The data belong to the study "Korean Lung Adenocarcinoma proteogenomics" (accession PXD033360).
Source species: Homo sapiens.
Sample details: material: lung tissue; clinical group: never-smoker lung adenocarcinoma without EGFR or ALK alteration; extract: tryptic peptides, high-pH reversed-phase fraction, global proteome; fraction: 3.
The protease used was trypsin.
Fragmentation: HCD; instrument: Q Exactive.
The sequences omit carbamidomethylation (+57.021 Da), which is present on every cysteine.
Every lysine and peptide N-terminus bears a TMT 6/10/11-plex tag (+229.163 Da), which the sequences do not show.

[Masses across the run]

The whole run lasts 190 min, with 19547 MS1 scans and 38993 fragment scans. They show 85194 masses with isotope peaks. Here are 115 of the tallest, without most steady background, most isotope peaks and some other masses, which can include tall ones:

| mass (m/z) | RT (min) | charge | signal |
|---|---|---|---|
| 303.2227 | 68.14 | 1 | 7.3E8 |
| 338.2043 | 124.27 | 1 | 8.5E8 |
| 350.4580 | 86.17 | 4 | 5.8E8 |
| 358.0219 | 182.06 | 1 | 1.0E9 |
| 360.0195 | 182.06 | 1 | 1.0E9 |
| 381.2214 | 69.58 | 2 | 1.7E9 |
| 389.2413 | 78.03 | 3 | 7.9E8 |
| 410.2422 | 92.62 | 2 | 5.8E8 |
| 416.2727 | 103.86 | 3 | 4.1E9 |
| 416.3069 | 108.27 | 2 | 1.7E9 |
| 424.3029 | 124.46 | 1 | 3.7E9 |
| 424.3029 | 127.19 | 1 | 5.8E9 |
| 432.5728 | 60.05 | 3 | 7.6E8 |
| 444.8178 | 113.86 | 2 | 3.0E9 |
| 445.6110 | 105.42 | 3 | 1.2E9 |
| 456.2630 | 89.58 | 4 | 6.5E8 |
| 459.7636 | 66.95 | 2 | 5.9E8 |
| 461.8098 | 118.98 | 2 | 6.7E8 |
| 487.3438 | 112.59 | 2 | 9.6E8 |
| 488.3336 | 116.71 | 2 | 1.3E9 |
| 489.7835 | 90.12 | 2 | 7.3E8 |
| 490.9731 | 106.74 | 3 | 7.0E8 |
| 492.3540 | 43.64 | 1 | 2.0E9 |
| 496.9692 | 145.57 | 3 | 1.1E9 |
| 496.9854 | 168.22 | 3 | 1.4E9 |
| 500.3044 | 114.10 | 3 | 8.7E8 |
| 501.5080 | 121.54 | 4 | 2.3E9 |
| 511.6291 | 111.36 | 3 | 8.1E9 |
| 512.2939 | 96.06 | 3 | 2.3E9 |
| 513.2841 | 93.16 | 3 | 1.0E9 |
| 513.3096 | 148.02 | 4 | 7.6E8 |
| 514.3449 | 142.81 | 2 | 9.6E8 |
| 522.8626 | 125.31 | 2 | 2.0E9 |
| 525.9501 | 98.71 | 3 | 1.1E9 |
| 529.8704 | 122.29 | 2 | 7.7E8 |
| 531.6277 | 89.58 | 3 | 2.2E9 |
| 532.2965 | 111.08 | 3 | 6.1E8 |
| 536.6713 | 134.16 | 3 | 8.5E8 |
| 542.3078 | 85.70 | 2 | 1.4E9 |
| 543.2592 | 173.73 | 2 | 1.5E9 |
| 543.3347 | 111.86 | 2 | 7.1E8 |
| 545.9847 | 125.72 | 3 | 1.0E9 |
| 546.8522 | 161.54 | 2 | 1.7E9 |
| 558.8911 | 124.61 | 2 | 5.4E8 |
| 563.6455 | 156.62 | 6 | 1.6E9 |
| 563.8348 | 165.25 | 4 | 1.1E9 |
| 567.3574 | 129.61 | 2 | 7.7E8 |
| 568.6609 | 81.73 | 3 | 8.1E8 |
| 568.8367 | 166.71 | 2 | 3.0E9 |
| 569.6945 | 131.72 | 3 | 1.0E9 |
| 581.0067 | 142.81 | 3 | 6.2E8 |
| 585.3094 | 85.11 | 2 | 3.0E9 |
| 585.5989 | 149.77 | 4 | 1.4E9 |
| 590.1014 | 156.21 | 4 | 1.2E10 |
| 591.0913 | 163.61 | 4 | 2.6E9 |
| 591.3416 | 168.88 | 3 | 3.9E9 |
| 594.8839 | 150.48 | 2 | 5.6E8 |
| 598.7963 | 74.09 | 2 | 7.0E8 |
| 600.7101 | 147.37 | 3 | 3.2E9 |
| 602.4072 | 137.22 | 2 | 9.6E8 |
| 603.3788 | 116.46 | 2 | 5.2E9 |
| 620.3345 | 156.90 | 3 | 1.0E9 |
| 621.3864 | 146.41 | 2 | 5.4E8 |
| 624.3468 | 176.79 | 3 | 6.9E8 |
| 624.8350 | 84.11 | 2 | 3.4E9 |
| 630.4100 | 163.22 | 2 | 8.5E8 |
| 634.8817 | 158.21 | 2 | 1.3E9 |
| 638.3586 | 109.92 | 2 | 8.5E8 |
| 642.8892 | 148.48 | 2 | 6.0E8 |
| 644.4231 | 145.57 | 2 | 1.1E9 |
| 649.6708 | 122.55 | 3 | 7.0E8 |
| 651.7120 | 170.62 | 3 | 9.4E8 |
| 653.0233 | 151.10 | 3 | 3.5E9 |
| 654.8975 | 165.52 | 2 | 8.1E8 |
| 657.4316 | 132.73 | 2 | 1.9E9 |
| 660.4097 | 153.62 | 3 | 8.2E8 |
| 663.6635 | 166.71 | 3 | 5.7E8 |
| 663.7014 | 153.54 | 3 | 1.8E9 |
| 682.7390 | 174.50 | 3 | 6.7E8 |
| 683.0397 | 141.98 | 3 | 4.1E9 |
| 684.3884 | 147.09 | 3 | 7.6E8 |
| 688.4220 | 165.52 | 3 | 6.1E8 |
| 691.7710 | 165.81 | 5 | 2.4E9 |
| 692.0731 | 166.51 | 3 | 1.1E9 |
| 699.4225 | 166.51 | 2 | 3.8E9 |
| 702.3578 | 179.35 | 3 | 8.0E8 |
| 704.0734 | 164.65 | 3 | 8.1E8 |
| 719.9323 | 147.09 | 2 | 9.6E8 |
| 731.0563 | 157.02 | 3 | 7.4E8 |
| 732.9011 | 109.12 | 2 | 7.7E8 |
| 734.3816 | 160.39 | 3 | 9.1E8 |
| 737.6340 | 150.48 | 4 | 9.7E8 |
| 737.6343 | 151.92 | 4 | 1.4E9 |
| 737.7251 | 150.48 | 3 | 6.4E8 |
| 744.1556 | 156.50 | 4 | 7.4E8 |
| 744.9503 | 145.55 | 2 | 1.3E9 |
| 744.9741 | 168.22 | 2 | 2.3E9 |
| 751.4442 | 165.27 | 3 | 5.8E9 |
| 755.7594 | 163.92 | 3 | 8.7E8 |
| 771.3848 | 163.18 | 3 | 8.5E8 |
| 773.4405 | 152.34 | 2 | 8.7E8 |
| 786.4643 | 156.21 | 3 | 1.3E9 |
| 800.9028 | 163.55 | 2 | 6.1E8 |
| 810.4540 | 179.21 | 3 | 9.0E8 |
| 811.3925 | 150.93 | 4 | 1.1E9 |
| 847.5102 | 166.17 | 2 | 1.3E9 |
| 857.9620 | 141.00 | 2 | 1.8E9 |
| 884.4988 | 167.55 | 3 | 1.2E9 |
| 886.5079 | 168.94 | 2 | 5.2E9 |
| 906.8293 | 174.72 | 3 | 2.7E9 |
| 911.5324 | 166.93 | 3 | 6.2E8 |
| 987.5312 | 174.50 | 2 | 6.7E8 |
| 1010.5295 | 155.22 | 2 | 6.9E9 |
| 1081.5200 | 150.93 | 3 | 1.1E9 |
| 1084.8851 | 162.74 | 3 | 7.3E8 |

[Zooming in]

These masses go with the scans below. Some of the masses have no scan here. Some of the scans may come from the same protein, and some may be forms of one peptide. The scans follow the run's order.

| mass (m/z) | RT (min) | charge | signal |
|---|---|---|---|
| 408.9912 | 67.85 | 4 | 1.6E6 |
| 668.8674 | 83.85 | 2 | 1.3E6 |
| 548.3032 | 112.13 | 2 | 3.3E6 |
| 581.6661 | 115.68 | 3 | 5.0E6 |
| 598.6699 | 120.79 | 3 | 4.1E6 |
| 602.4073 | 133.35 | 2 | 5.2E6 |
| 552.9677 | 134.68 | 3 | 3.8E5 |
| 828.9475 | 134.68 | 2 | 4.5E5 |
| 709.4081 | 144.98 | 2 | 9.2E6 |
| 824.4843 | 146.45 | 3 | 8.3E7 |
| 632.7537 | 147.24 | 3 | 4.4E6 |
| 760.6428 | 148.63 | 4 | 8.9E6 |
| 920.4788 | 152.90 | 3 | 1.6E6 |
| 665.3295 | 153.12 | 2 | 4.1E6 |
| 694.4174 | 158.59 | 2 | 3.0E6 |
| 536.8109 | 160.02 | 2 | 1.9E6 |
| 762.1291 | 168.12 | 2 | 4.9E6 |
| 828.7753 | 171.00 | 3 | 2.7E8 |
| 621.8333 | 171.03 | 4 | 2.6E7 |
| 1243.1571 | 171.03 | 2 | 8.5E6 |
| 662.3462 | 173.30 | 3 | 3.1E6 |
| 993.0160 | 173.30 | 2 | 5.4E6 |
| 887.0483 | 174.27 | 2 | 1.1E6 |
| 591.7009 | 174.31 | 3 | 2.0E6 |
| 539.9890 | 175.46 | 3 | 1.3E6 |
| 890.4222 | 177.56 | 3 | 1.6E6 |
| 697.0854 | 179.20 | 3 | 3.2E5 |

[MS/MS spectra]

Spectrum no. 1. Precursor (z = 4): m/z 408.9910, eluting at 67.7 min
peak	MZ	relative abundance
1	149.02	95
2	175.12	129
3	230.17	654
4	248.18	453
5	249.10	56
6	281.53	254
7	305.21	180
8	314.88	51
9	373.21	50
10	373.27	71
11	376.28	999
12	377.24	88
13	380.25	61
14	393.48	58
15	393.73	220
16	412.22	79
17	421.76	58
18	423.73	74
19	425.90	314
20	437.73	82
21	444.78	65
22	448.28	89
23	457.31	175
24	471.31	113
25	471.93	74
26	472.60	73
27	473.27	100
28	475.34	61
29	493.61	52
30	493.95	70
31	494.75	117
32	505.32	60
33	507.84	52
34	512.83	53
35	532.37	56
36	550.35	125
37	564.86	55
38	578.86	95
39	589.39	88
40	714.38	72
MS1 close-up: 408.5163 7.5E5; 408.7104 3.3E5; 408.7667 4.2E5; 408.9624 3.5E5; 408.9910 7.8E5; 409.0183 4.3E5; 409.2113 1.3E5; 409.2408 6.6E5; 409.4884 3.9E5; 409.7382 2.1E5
Annotated peaks: 376.28 [y1+], 230.17 [whole tag], 494.75 [b6++], 437.73 [b5++], 444.78 [y5++], 380.25 [y4++], 373.21 [b4++]
Top hit: RTEEENLRK
How sure: 98%

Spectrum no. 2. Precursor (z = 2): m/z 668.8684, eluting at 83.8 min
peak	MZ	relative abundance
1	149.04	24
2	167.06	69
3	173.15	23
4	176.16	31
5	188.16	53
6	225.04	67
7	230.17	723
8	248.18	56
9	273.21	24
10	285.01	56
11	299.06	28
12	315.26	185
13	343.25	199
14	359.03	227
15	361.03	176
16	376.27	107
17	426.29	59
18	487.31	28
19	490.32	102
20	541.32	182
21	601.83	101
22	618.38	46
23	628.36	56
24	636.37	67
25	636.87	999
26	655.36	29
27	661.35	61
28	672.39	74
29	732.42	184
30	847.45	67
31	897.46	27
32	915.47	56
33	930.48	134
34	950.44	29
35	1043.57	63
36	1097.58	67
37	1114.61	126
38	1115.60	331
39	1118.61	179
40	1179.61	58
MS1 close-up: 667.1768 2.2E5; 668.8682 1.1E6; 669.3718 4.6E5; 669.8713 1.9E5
Annotated peaks: 636.87 [precursor-CH4SO++], 230.17 [whole tag], 343.25 [b1+], 315.26 [a1+], 732.42 [y4+], 541.32 [b3-CH4SO+], 930.48 [y6-CH4SO+], 376.27 [y1+], 490.32 [y2+], 847.45 [y5+], 426.29 [b2-CH4SO+], 618.38 [y3+], 655.36 [b4-CH4SO+], 897.46 [b6-CH4SO+]
Top hit: LM[+15.9949]DNQNK
How sure: 99%

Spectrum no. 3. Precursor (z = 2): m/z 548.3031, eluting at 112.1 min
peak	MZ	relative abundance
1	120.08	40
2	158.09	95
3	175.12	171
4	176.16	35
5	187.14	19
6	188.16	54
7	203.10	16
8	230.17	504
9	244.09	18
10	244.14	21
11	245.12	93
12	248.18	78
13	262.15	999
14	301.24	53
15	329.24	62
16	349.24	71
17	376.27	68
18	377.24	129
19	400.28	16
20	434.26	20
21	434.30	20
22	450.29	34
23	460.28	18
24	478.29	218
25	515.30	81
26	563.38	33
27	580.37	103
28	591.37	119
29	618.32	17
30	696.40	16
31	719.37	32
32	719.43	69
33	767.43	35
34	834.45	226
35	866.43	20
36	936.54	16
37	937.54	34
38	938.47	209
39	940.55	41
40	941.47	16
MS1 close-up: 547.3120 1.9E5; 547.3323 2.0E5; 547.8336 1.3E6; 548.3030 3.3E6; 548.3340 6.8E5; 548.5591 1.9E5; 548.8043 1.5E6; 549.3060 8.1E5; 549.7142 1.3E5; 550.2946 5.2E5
Annotated peaks: 262.15 [y2+], 230.17 [whole tag], 834.45 [b5+], 478.29 [b2+], 175.12 [y1+], 377.24 [b1+], 591.37 [b3+], 158.09 [y1-NH3+], 245.12 [y2-NH3+], 349.24 [a1+], 719.43 [b4+], 120.08 [immonium F], 450.29 [a2+], 563.38 [a3+], 719.37 [y6+], 244.14 [y2-H2O+], 460.28 [b2-H2O+], 244.09 [int QD], 618.32 [y5+]
Top hit: FTLQDSR
How sure: 99%

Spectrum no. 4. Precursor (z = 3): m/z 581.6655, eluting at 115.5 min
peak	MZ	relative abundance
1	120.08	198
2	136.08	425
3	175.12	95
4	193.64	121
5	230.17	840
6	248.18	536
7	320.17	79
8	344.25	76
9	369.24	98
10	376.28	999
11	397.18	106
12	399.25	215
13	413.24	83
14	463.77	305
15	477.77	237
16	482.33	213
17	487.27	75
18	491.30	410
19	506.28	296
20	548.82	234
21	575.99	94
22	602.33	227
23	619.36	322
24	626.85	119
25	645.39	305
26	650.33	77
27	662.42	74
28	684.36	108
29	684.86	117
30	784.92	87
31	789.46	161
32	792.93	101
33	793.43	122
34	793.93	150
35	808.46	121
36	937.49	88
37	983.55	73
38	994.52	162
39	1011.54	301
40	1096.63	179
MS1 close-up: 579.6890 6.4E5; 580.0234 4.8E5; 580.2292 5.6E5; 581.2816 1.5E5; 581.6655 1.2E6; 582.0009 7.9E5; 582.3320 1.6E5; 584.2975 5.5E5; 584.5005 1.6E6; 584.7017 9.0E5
Annotated peaks: 376.28 [y1+], 230.17 [whole tag], 136.08 [immonium Y], 491.30 [y2+], 619.36 [y3+], 645.39 [b3-NH3+], 1011.54 [b6+], 506.28 [b6++], 477.77 [b5++], 602.33 [y3-NH3+], 482.33 [b2-NH3+], 994.52 [b6-NH3+], 789.46 [y5+], 808.46 [b4-NH3+], 193.64 [b1++], 626.85 [b8++], 684.86 [b9++ isotope], 684.36 [b9++], 575.99 [precursor-NH3+++], 937.49 [b5-NH3+], 413.24 [b4++], 662.42 [b3+], 983.55 [a6+]
Top hit: RLYYEGLQDK
How sure: 99%

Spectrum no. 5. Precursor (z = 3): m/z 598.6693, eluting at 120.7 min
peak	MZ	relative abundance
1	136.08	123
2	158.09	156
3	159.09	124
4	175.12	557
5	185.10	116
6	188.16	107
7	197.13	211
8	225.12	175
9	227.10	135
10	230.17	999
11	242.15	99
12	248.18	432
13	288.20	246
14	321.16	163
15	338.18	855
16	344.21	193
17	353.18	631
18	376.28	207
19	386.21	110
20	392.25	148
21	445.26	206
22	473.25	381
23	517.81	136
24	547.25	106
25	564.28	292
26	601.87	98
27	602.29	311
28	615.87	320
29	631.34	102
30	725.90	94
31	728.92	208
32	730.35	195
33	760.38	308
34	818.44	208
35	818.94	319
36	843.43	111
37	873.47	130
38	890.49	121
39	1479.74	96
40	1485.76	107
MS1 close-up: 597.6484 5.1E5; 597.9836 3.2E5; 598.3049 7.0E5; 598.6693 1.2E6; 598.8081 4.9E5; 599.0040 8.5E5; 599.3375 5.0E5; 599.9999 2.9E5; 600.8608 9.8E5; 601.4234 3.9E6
Annotated peaks: 230.17 [whole tag], 338.18 [y2+], 175.12 [y1+], 615.87 [b6++], 760.38 [b4+], 564.28 [y4+], 728.92 [b8++], 445.26 [b2+], 344.21 [b1+], 321.16 [y2-NH3+], 158.09 [y1-NH3+], 517.81 [y6++], 227.10 [int PE], 873.47 [b5+], 159.09 [immonium W], 136.08 [immonium Y], 547.25 [y4-NH3+], 631.34 [b3+], 725.90 [y9++]
Top hit: NTWELKPEYR
How sure: 99%

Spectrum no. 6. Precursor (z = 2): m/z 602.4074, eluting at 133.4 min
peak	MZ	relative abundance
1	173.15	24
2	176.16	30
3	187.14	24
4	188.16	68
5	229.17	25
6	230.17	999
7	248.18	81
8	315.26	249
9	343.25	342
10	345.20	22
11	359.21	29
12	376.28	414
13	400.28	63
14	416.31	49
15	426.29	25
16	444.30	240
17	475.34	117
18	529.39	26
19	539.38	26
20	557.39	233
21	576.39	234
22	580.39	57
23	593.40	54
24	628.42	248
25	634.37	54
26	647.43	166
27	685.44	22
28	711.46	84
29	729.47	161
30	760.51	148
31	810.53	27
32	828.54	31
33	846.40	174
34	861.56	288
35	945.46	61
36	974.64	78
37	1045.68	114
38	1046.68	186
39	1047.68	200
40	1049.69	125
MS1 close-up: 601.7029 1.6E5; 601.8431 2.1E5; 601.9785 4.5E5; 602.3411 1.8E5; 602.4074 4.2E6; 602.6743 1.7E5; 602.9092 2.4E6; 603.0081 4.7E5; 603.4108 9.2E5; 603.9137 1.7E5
Annotated peaks: 230.17 [whole tag], 376.28 [y1+], 343.25 [b1+], 861.56 [y6+], 315.26 [a1+], 628.42 [b4+], 444.30 [b2+], 576.39 [y3+], 557.39 [b3+], 647.43 [y4+], 729.47 [b5+], 760.51 [y5+], 475.34 [y2+], 711.46 [b5-H2O+], 593.40 [precursor-H2O++], 416.31 [a2+], 828.54 [b6+], 810.53 [b6-H2O+], 529.39 [a3+], 539.38 [b3-H2O+], 426.29 [b2-H2O+]
Top hit: ITLATVK
How sure: 99%

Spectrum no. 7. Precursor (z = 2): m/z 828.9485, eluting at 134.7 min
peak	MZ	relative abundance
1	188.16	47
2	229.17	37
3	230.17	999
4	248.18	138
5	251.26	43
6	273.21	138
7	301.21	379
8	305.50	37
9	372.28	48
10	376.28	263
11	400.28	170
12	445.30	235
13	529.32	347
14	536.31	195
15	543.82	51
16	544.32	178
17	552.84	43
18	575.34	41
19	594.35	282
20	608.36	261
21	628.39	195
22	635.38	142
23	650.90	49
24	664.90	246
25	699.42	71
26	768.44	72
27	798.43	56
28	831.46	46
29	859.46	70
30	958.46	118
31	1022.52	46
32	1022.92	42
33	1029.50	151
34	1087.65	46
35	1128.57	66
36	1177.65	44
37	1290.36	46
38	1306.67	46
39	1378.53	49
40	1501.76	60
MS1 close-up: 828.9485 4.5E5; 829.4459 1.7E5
Annotated peaks: 230.17 [whole tag], 301.21 [b1+], 529.32 [b3+], 376.28 [y1+], 536.31 [y2+], 628.39 [b4+], 400.28 [b2+], 1029.50 [y6+], 635.38 [y3+], 273.21 [a1+], 958.46 [y5+], 699.42 [b5+], 859.46 [b6+], 1128.57 [y7+], 798.43 [y4+], 372.28 [a2+], 1022.52 [b7+], 831.46 [a6+]
Top hit: AVEVACYVCK
How sure: 99%

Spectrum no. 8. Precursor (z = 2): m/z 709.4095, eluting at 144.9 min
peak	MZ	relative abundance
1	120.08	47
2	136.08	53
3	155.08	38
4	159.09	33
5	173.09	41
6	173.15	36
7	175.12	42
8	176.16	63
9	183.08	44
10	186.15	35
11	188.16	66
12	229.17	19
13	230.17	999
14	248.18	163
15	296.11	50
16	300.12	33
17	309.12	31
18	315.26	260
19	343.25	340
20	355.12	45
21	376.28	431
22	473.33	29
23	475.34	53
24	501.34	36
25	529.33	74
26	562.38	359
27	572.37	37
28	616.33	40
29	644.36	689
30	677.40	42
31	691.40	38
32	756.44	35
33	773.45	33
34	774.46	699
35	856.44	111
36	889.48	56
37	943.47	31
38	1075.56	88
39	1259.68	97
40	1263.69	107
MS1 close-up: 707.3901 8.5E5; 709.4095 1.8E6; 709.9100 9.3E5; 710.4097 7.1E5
Annotated peaks: 230.17 [whole tag], 774.46 [y5+], 644.36 [b3+], 376.28 [y1+], 562.38 [y3+], 343.25 [b1+], 315.26 [a1+], 856.44 [b5+], 1075.56 [y7+], 529.33 [b2+], 889.48 [y6+], 475.34 [y2+], 677.40 [y4+], 501.34 [a2+], 756.44 [y5-H2O+], 159.09 [immonium W], 300.12 [int PDS], 943.47 [b6+]
Top hit: IWDPDSVK
How sure: 99%

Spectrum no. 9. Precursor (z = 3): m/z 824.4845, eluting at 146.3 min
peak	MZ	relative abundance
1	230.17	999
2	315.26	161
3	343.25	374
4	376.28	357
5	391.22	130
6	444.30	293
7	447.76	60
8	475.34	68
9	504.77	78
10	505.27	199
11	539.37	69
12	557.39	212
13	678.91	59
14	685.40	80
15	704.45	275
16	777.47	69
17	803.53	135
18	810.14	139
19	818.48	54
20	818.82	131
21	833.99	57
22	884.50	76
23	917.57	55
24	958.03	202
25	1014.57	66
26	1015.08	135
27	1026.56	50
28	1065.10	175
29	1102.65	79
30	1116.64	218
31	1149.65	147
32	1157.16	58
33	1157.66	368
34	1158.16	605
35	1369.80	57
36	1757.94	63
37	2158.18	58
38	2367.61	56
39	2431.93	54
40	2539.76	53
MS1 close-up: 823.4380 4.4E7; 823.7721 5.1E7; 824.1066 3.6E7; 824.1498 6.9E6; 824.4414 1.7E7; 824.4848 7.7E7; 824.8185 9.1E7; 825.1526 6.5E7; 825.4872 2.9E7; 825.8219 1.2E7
Annotated peaks: 230.17 [whole tag], 343.25 [b1+], 376.28 [y1+], 444.30 [b2+], 704.45 [b4+], 1116.64 [y8+], 557.39 [b3+], 958.03 [y15++], 1065.10 [y17++], 315.26 [a1+], 803.53 [b5+], 1015.08 [y16++ isotope], 818.82 [precursor-NH3+++], 685.40 [y10++], 1102.65 [b8+], 884.50 [y14++], 539.37 [b3-H2O+], 777.47 [y5+], 475.34 [y2+], 1014.57 [y16++], 1369.80 [y10+], 917.57 [b6+], 818.48 [precursor-H2O+++]
Top hit: LTLFVNGQPRPLESSQVK
How sure: 99%

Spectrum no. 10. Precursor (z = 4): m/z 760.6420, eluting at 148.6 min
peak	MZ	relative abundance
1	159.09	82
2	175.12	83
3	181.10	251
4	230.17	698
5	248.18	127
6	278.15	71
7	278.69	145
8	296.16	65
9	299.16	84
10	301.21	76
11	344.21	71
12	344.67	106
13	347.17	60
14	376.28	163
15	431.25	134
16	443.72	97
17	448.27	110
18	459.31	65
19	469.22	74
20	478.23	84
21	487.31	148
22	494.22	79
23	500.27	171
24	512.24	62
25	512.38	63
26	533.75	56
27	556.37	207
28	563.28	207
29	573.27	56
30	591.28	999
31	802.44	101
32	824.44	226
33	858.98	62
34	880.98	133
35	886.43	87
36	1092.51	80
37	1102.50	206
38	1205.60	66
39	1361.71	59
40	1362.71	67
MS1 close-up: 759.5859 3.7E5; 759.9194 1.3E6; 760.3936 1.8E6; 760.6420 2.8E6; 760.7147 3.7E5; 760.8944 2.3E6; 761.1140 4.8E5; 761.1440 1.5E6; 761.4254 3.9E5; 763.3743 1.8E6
Annotated peaks: 591.28 [b3+], 230.17 [whole tag], 563.28 [a3+], 556.37 [y3-CH4SO+], 1102.50 [b8+], 376.28 [y1+], 431.25 [b2+], 886.43 [b6+], 159.09 [immonium W], 278.15 [int PPT-H2O], 344.21 [b1+], 296.16 [int PPT], 459.31 [y2-CH4SO+], 512.24 [int PPTSE], 573.27 [b3-H2O+]
Top hit: NSCPPTSELLGTSDRLFWEPM[+15.9949]K
How sure: 90%

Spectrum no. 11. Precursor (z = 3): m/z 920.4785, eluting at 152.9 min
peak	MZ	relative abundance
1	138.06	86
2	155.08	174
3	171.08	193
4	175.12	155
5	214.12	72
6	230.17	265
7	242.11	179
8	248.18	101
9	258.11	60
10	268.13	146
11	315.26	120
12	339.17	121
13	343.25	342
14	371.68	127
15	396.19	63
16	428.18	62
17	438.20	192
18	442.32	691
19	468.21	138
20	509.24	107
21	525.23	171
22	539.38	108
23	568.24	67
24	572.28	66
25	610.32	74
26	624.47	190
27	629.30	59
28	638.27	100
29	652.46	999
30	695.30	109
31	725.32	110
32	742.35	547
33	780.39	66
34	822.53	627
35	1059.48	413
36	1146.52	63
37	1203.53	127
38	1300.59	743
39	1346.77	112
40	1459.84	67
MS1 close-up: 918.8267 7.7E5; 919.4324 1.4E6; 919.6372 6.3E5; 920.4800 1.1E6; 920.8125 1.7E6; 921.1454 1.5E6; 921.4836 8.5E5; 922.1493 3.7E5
Annotated peaks: 652.46 [b4+], 1300.59 [y13+], 442.32 [b2+], 822.53 [b6+], 742.35 [y7+], 1059.48 [y10+], 343.25 [b1+], 230.17 [whole tag], 171.08 [int P[+15.9949]G], 438.20 [int P[+15.9949]GPP[+15.9949]G], 624.47 [a4+], 242.11 [int P[+15.9949]GA], 155.08 [int GP], 525.23 [int PP[+15.9949]GAEG], 175.12 [y1+], 268.13 [int P[+15.9949]GP], 468.21 [int PP[+15.9949]GAE], 371.68 [y7++], 1203.53 [y12+], 339.17 [int PP[+15.9949]GA], 315.26 [a1+], 725.32 [y7-NH3+], 539.38 [b3+], 509.24 [int P[+15.9949]GPP[+15.9949]GA], 568.24 [int P[+15.9949]GPQGD], 1459.84 [b13+], 572.28 [y5+], 396.19 [int P[+15.9949]GPQ], 1146.52 [y11+], 428.18 [int P[+15.9949]GAEG], 258.11 [int GAE], 629.30 [y6+]
Top hit: IVPLP[+15.9949]GPP[+15.9949]GAEGLPGSP[+15.9949]GFP[+15.9949]GPQGDR
How sure: 70%
Could also be: anything else (30%)

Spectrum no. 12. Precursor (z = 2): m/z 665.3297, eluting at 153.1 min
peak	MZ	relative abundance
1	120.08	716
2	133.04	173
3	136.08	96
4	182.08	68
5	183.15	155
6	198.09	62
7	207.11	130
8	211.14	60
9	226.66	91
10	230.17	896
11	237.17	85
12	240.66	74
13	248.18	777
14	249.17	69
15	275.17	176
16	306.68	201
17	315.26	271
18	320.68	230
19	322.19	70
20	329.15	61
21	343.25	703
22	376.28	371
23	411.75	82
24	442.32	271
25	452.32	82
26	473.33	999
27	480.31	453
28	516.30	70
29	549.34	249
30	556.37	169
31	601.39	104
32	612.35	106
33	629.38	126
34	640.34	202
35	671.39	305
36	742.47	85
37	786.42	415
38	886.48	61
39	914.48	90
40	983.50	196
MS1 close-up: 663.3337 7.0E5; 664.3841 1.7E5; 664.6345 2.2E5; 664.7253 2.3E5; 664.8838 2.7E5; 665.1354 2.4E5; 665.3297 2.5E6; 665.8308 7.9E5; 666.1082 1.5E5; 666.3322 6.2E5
Annotated peaks: 230.17 [whole tag], 120.08 [immonium F], 343.25 [b1+], 786.42 [b5+], 671.39 [b4+], 315.26 [a1+], 442.32 [b2+], 983.50 [b7-H2O+], 556.37 [b3+], 136.08 [immonium Y], 914.48 [b6+], 182.08 [y1+], 329.15 [y2+], 886.48 [a6+]
Top hit: IVNDDQSFY
How sure: 99%

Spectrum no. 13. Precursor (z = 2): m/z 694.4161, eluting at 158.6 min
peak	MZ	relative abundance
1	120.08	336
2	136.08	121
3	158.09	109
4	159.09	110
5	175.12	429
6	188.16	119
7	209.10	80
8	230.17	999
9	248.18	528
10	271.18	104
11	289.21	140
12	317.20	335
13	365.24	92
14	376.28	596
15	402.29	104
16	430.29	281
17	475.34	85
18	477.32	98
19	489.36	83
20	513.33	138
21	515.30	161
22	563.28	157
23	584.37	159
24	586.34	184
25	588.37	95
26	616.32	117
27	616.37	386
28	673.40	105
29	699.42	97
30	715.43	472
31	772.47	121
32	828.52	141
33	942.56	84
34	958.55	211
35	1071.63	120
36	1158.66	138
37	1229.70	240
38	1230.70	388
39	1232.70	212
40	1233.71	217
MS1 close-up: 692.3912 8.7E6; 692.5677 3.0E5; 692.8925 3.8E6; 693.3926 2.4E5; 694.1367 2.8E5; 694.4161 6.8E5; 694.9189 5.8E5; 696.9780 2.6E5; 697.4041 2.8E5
Annotated peaks: 230.17 [whole tag], 715.43 [b4+], 175.12 [y1+], 616.37 [b3+], 317.20 [b1+], 430.29 [b2+], 958.55 [y8+], 828.52 [b5+], 289.21 [a1+], 772.47 [y7+], 1071.63 [y9+], 159.09 [immonium W], 158.09 [y1-NH3+], 673.40 [y6+], 271.18 [y2-NH3+], 402.29 [a2+], 588.37 [a3+], 942.56 [b6+]
Top hit: SLWVINSALR
How sure: 99%

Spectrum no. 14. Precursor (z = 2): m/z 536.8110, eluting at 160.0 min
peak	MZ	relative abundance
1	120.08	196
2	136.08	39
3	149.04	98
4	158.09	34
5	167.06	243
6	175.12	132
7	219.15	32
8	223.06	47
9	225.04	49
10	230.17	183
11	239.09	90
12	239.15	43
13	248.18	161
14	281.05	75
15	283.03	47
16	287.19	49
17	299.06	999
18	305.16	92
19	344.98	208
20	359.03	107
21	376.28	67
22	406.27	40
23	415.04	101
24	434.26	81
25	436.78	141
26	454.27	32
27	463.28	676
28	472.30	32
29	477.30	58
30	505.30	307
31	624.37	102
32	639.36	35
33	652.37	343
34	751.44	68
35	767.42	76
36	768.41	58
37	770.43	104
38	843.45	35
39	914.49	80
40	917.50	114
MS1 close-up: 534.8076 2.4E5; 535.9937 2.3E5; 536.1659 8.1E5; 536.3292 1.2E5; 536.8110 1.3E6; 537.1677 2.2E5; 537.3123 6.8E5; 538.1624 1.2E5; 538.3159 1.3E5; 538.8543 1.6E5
Annotated peaks: 652.37 [b4+], 505.30 [b3+], 120.08 [immonium F], 230.17 [whole tag], 624.37 [a4+], 305.16 [y2-NH3+], 434.26 [b2+], 751.44 [b5+], 477.30 [a3+], 287.19 [b1+], 406.27 [a2+], 639.36 [y5+], 454.27 [b6++]
Top hit: GFAFVRF
How sure: 99%

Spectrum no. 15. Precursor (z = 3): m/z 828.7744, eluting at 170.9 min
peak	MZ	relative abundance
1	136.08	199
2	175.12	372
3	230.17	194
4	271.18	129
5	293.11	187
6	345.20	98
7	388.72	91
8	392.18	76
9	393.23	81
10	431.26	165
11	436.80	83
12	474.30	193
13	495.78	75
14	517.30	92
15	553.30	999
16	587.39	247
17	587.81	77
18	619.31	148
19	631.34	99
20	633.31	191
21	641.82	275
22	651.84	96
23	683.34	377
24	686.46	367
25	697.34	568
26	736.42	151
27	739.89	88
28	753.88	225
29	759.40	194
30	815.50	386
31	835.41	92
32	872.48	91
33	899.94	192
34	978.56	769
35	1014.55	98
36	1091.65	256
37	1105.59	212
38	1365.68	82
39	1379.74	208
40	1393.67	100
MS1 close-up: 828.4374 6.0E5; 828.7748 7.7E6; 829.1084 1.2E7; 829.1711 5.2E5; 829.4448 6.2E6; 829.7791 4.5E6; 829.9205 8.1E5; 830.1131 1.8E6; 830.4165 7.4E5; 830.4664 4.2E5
Annotated peaks: 553.30 [b7++], 978.56 [y8+], 697.34 [b9++], 815.50 [y7+], 175.12 [y1+], 686.46 [y6+], 1091.65 [y9+], 587.39 [y5+], 753.88 [b10++], 1105.59 [b7+], 1379.74 [y11+], 136.08 [immonium Y], 759.40 [b4-NH3+], 230.17 [whole tag], 474.30 [y4+], 899.94 [b12++], 633.31 [b8++], 293.11 [int YE], 271.18 [y2-NH3+], 1393.67 [b9+], 631.34 [b3-NH3+], 345.20 [b1+], 835.41 [b11++], 872.48 [b5-NH3+], 388.72 [b4++], 1365.68 [a9+], 392.18 [int YEV], 495.78 [b6++]
Top hit: DRFQLTDCQIYEVLSVIR
How sure: 99%

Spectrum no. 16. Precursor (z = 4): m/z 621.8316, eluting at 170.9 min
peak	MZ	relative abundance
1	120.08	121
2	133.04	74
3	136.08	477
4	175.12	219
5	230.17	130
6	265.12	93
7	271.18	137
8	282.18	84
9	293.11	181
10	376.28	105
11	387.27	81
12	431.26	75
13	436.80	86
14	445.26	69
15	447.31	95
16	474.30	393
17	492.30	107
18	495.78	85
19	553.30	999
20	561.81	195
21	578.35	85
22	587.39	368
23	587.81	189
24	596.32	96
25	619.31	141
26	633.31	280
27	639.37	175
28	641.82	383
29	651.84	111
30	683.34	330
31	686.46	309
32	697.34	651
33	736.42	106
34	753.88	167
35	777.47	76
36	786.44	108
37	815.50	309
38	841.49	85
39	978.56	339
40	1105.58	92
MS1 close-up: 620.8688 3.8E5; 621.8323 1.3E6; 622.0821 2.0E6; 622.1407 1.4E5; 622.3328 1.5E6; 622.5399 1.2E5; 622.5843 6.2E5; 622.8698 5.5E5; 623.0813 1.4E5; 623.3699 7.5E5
Same neutral mass as scan 15, in a different charge state and at about the same time. Recurring here: that scan's b9++, b10++, y1+, y4+, y5+, y6+, y7+ and y8+.
Annotated peaks: 553.30 [b7++], 697.34 [b9++], 136.08 [immonium Y], 474.30 [y4+], 587.39 [y5+], 978.56 [y8+], 815.50 [y7+], 686.46 [y6+], 633.31 [b8++], 175.12 [y1+], 293.11 [int YE], 753.88 [b10++], 271.18 [y2-NH3+], 230.17 [whole tag], 120.08 [immonium F], 265.12 [int YE-CO], 1105.58 [b7+], 495.78 [b6++], 387.27 [y3+], 133.04 [immonium C(cam)], 445.26 [b5++]
Top hit: DRFQLTDCQIYEVLSVIR
How sure: 99%

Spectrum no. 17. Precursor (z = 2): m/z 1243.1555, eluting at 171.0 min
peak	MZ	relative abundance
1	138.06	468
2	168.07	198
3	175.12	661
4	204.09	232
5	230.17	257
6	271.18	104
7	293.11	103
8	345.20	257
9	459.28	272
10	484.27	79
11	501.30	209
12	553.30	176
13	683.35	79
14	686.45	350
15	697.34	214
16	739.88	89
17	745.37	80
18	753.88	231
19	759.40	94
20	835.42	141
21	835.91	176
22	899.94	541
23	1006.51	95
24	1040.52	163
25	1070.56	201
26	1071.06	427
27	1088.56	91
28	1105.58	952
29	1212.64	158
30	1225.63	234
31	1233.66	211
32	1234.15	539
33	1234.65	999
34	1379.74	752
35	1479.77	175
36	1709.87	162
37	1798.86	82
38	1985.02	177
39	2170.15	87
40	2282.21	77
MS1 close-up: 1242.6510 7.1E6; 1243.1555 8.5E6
Annotated peaks: 1234.65 [precursor-NH3++ isotope], 1105.58 [b7+], 1379.74 [y11+], 175.12 [y1+], 899.94 [b12++], 1234.15 [precursor-NH3++], 1071.06 [y17++ isotope], 686.45 [y6+], 345.20 [b1+], 230.17 [whole tag], 753.88 [b10++], 697.34 [b9++], 1233.66 [precursor-H2O++], 501.30 [b2+], 1070.56 [y17++], 835.91 [b11++ isotope], 1040.52 [b15-H2O++], 835.42 [b11++], 271.18 [y2-NH3+], 293.11 [int YE], 759.40 [b4-NH3+], 1088.56 [b7-NH3+], 1798.86 [b12+], 745.37 [b10-NH3++], 484.27 [b2-NH3+]
Top hit: DRFQLTDCQIYEVLSVIR via the M+1 peak
How sure: 90%

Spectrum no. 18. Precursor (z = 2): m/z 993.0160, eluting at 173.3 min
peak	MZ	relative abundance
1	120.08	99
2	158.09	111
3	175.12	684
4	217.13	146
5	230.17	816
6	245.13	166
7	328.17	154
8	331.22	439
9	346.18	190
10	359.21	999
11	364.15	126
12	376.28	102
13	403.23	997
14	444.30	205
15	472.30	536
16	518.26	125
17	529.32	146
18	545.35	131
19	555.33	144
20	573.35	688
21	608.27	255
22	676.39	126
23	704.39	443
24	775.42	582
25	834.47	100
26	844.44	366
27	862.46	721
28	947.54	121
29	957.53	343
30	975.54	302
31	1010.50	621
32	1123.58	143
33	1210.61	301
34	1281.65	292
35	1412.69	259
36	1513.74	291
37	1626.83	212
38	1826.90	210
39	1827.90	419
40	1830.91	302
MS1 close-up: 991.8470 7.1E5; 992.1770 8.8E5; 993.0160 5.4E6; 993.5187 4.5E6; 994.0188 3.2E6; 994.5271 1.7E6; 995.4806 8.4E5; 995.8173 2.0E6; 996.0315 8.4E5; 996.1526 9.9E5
Annotated peaks: 359.21 [b1+], 403.23 [y3+], 230.17 [whole tag], 862.46 [b6+], 573.35 [b3+], 175.12 [y1+], 1010.50 [y8+], 775.42 [b5+], 472.30 [b2+], 704.39 [b4+], 331.22 [a1+], 844.44 [b6-H2O+], 957.53 [b7-H2O+], 975.54 [b7+], 1210.61 [y10+], 1281.65 [y11+], 1513.74 [y13+], 1412.69 [y12+], 608.27 [int PFTFD], 1626.83 [y14+], 444.30 [a2+], 346.18 [int PFT], 245.13 [int PF], 328.17 [int PFT-H2O], 217.13 [int PF-CO], 555.33 [b3-H2O+], 1123.58 [y9+], 545.35 [a3+], 364.15 [int TFD], 676.39 [a4+], 518.26 [y4+], 947.54 [a7+], 158.09 [y1-NH3+], 834.47 [a6+], 120.08 [immonium F]
Top hit: ELTMASLPFTFDVER
How sure: 99%

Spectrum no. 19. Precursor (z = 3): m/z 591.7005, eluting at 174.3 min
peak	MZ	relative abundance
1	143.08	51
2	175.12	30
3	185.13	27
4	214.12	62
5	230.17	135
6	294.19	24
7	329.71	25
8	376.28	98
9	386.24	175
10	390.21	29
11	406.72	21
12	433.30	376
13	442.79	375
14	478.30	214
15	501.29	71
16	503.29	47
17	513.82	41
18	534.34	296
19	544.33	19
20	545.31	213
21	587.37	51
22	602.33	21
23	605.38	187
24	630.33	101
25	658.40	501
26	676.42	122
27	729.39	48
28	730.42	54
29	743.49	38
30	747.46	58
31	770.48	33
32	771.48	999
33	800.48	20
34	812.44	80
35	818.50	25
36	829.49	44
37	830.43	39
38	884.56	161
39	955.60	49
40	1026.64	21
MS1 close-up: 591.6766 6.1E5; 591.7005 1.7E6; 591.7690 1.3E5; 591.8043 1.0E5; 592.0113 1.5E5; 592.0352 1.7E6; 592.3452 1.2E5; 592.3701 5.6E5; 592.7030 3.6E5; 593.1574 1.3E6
Annotated peaks: 771.48 [b5+], 658.40 [b4+], 433.30 [y2+], 534.34 [y3+], 545.31 [b3+], 605.38 [y4+], 884.56 [b6+], 230.17 [whole tag], 676.42 [y5+], 376.28 [y1+], 214.12 [int AAA], 747.46 [y6+], 143.08 [int AA], 587.37 [y4-H2O+], 955.60 [b7+], 743.49 [a5+], 185.13 [int LA], 329.71 [y5-H2O++], 818.50 [y7+], 294.19 [y4-H2O++], 1026.64 [b8+], 800.48 [y7-H2O+]
Top hit: SLDLLLAAAAATGK
How sure: 99%
Looks chimeric with: GVDEVTIVNILTNR, 3+, precursor 591.34. Ions: 175.12 [y1+], 390.21 [y3+], 501.29 [b3+], 503.29 [y4+], 630.33 [b4+], 730.42 [y6+], 829.49 [y7+]

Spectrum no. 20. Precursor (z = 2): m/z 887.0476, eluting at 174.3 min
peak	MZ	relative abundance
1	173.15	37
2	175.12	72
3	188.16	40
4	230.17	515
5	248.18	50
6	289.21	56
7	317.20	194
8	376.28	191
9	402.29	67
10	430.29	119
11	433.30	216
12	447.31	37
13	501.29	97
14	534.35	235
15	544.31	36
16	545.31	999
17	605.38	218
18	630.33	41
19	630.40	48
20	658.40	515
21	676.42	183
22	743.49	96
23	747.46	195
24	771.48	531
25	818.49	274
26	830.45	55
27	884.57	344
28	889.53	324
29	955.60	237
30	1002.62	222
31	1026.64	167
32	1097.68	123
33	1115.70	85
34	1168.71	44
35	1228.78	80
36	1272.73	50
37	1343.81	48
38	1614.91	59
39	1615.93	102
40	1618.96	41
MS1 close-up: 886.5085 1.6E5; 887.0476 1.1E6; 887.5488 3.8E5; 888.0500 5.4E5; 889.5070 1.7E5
Same neutral mass as scan 19, in a different charge state and at about the same time. Recurring here: that scan's b8+, y1+, y2+, y3+, y4+, y5+, y6+ and y7+.
Annotated peaks: 545.31 [b3+], 771.48 [b5+], 230.17 [whole tag], 658.40 [b4+], 884.57 [b6+], 889.53 [y8+], 818.49 [y7+], 955.60 [b7+], 534.35 [y3+], 1002.62 [y9+], 605.38 [y4+], 433.30 [y2+], 747.46 [y6+], 317.20 [b1+], 376.28 [y1+], 676.42 [y5+], 1026.64 [b8+], 1097.68 [b9+], 430.29 [b2+], 743.49 [a5+], 1115.70 [y10+], 1228.78 [y11+], 402.29 [a2+], 289.21 [a1+], 630.40 [a4+], 1343.81 [y12+], 1168.71 [b10+]
Top hit: SLDLLLAAAAATGK
How sure: 99%

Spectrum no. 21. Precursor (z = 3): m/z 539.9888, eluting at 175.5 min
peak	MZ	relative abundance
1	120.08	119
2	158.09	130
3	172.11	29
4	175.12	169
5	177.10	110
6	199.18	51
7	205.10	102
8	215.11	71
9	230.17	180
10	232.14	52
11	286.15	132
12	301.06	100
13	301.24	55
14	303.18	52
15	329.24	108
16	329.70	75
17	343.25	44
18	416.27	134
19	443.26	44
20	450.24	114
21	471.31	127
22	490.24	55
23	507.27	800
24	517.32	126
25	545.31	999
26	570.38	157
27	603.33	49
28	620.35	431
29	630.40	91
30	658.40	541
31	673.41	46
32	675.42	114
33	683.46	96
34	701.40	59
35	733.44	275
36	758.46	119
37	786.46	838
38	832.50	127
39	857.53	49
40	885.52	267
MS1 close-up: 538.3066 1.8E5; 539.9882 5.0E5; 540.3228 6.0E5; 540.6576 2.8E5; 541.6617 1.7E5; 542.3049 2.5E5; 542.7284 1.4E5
Annotated peaks: 545.31 [b3+], 786.46 [b5+], 507.27 [y5+], 658.40 [b4+], 620.35 [y6+], 733.44 [y7+], 885.52 [b6+], 230.17 [whole tag], 175.12 [y1+], 416.27 [b2+], 286.15 [y3-NH3+], 158.09 [y1-NH3+], 832.50 [y8+], 517.32 [a3+], 120.08 [immonium F], 758.46 [a5+], 450.24 [y4+], 177.10 [int GF-CO], 329.24 [b1+], 205.10 [int GF], 630.40 [a4+], 215.11 [y2-NH3+], 490.24 [y5-NH3+], 301.24 [a1+], 303.18 [y3+], 232.14 [y2+], 857.53 [a6+], 603.33 [y6-NH3+]
Top hit: VSELQVLLGFAGR
How sure: 99%

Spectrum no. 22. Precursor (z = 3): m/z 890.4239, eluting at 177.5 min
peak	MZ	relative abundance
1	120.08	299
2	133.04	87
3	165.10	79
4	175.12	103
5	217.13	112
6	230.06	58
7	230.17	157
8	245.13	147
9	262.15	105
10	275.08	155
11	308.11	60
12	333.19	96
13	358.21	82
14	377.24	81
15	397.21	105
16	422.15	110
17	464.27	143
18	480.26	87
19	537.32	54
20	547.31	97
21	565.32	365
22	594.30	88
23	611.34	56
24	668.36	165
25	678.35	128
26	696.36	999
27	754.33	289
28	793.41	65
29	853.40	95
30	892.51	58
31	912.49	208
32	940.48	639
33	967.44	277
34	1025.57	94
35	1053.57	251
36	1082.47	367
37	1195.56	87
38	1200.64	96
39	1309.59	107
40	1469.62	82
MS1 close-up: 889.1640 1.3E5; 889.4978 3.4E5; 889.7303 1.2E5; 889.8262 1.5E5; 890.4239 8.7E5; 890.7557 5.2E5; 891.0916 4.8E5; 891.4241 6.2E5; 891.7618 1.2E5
Annotated peaks: 696.36 [b4+], 940.48 [b6+], 1082.47 [y9+], 565.32 [b3+], 120.08 [immonium F], 754.33 [y6+], 967.44 [y8+], 1053.57 [b7+], 912.49 [a6+], 668.36 [a4+], 230.17 [whole tag], 275.08 [int CN], 245.13 [int PF], 464.27 [b2+], 678.35 [b4-H2O+], 217.13 [int PF-CO], 422.15 [int FCN], 1309.59 [y11+], 262.15 [y2+], 175.12 [y1+], 547.31 [b3-H2O+], 333.19 [y3+], 853.40 [y7+], 1025.57 [a7+], 594.30 [y5+], 133.04 [immonium C(cam)], 480.26 [y4+], 1195.56 [y10+], 358.21 [int PFL], 1469.62 [y12+], 377.24 [b1+], 793.41 [b5+], 308.11 [int FC], 537.32 [a3+]
Top hit: FSTMPFLFCNIN[+0.9840]NVCNFASR
How sure: 98%

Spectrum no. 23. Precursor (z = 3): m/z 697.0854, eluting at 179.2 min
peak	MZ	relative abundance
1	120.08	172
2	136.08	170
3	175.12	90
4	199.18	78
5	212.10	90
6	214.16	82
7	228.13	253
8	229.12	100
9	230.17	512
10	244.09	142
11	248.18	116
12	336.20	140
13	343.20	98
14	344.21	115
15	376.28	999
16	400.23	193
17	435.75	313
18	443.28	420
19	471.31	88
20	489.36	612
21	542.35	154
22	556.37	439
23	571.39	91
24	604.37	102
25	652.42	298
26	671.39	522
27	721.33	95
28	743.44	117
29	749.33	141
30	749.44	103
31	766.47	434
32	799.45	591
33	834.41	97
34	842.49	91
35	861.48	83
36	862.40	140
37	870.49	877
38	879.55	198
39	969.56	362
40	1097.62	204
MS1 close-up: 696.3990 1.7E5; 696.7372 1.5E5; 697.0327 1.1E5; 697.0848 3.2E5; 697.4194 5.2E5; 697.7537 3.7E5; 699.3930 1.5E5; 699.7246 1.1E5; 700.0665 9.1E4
Annotated peaks: 376.28 [y1+], 870.49 [b6+], 489.36 [y2+], 799.45 [b5+], 671.39 [b4+], 230.17 [whole tag], 556.37 [b3+], 766.47 [y4+], 443.28 [b2+], 969.56 [b7+], 652.42 [y3+], 228.13 [int VQ], 1097.62 [b8+], 879.55 [y5+], 136.08 [immonium Y], 244.09 [int DQ], 344.21 [b1+], 749.44 [y4-NH3+], 229.12 [int LD], 842.49 [a6+]
Top hit: NVLDQAVQIINYIK
How sure: 99%

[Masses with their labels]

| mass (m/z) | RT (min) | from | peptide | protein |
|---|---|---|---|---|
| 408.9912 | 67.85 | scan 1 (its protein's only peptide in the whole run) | RTEEENLRK | TP53 (rests on one peptide) |
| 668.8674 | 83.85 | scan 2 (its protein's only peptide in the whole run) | LM[+15.9949]DNQNK | CDH1 (rests on one peptide) |
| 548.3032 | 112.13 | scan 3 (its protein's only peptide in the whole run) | FTLQDSR | PLEKHB2 (rests on one peptide) |
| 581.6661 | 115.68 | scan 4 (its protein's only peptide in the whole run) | RLYYEGLQDK | HGS (rests on one peptide) |
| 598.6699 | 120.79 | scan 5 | NTWELKPEYR | GTF2F2 |
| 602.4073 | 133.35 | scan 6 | ITLATVK | MAP2K4 |
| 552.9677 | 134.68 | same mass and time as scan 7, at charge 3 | AVEVACYVCK | MAP2K4 |
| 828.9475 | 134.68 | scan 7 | AVEVACYVCK | MAP2K4 |
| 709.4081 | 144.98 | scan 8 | IWDPDSVK | DPYSL2 |
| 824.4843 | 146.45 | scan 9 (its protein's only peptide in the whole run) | LTLFVNGQPRPLESSQVK | TFG (rests on one peptide) |
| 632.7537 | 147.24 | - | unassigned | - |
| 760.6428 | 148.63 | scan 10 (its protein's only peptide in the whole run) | NSCPPTSELLGTSDRLFWEPM[+15.9949]K | GPX3 (rests on one peptide) |
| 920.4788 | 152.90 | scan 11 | IVPLP[+15.9949]GPP[+15.9949]GAEGLPGSP[+15.9949]GFP[+15.9949]GPQGDR (uncertain) | COL4A1, if the peptide is right |
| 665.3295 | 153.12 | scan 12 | IVNDDQSFY | DPYSL2 (or a close relative) |
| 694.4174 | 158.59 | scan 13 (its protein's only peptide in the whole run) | SLWVINSALR | PIK3CA (rests on one peptide) |
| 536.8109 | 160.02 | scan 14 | GFAFVRF | SRSF2 (or a close relative) |
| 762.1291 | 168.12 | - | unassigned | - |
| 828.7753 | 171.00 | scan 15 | DRFQLTDCQIYEVLSVIR | DPYSL2 |
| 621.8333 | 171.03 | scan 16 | DRFQLTDCQIYEVLSVIR | DPYSL2 |
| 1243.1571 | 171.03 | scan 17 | DRFQLTDCQIYEVLSVIR via the M+1 peak | DPYSL2 |
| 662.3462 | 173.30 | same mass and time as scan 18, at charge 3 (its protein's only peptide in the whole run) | ELTMASLPFTFDVER | XRN2 (rests on one peptide) |
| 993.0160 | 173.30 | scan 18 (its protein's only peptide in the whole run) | ELTMASLPFTFDVER | XRN2 (rests on one peptide) |
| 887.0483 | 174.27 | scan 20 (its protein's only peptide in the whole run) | SLDLLLAAAAATGK | MED24 (rests on one peptide) |
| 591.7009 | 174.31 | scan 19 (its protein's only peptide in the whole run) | SLDLLLAAAAATGK | MED24 (rests on one peptide) |
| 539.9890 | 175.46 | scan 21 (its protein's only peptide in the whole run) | VSELQVLLGFAGR | PIAS2 (or a close relative) (rests on one peptide) |
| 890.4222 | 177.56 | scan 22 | FSTMPFLFCNIN[+0.9840]NVCNFASR | COL4A1 |
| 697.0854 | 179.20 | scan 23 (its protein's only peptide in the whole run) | NVLDQAVQIINYIK | ZBED5 (rests on one peptide) |

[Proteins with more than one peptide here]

- Scans 6 and 7: 2 peptides of Dual specificity mitogen-activated protein kinase kinase 4 (MAP2K4, P45985). These scans cover residues 208-214 and 374-383 of its 399 residues.
- Scans 8, 12, 15, 16 and 17: 3 peptides of Dihydropyrimidinase-related protein 2 (DPYSL2, Q16555). These scans cover residues 24-32, 172-189 and 411-418 of its 572 residues. 1 of the peptides could also come from a close relative.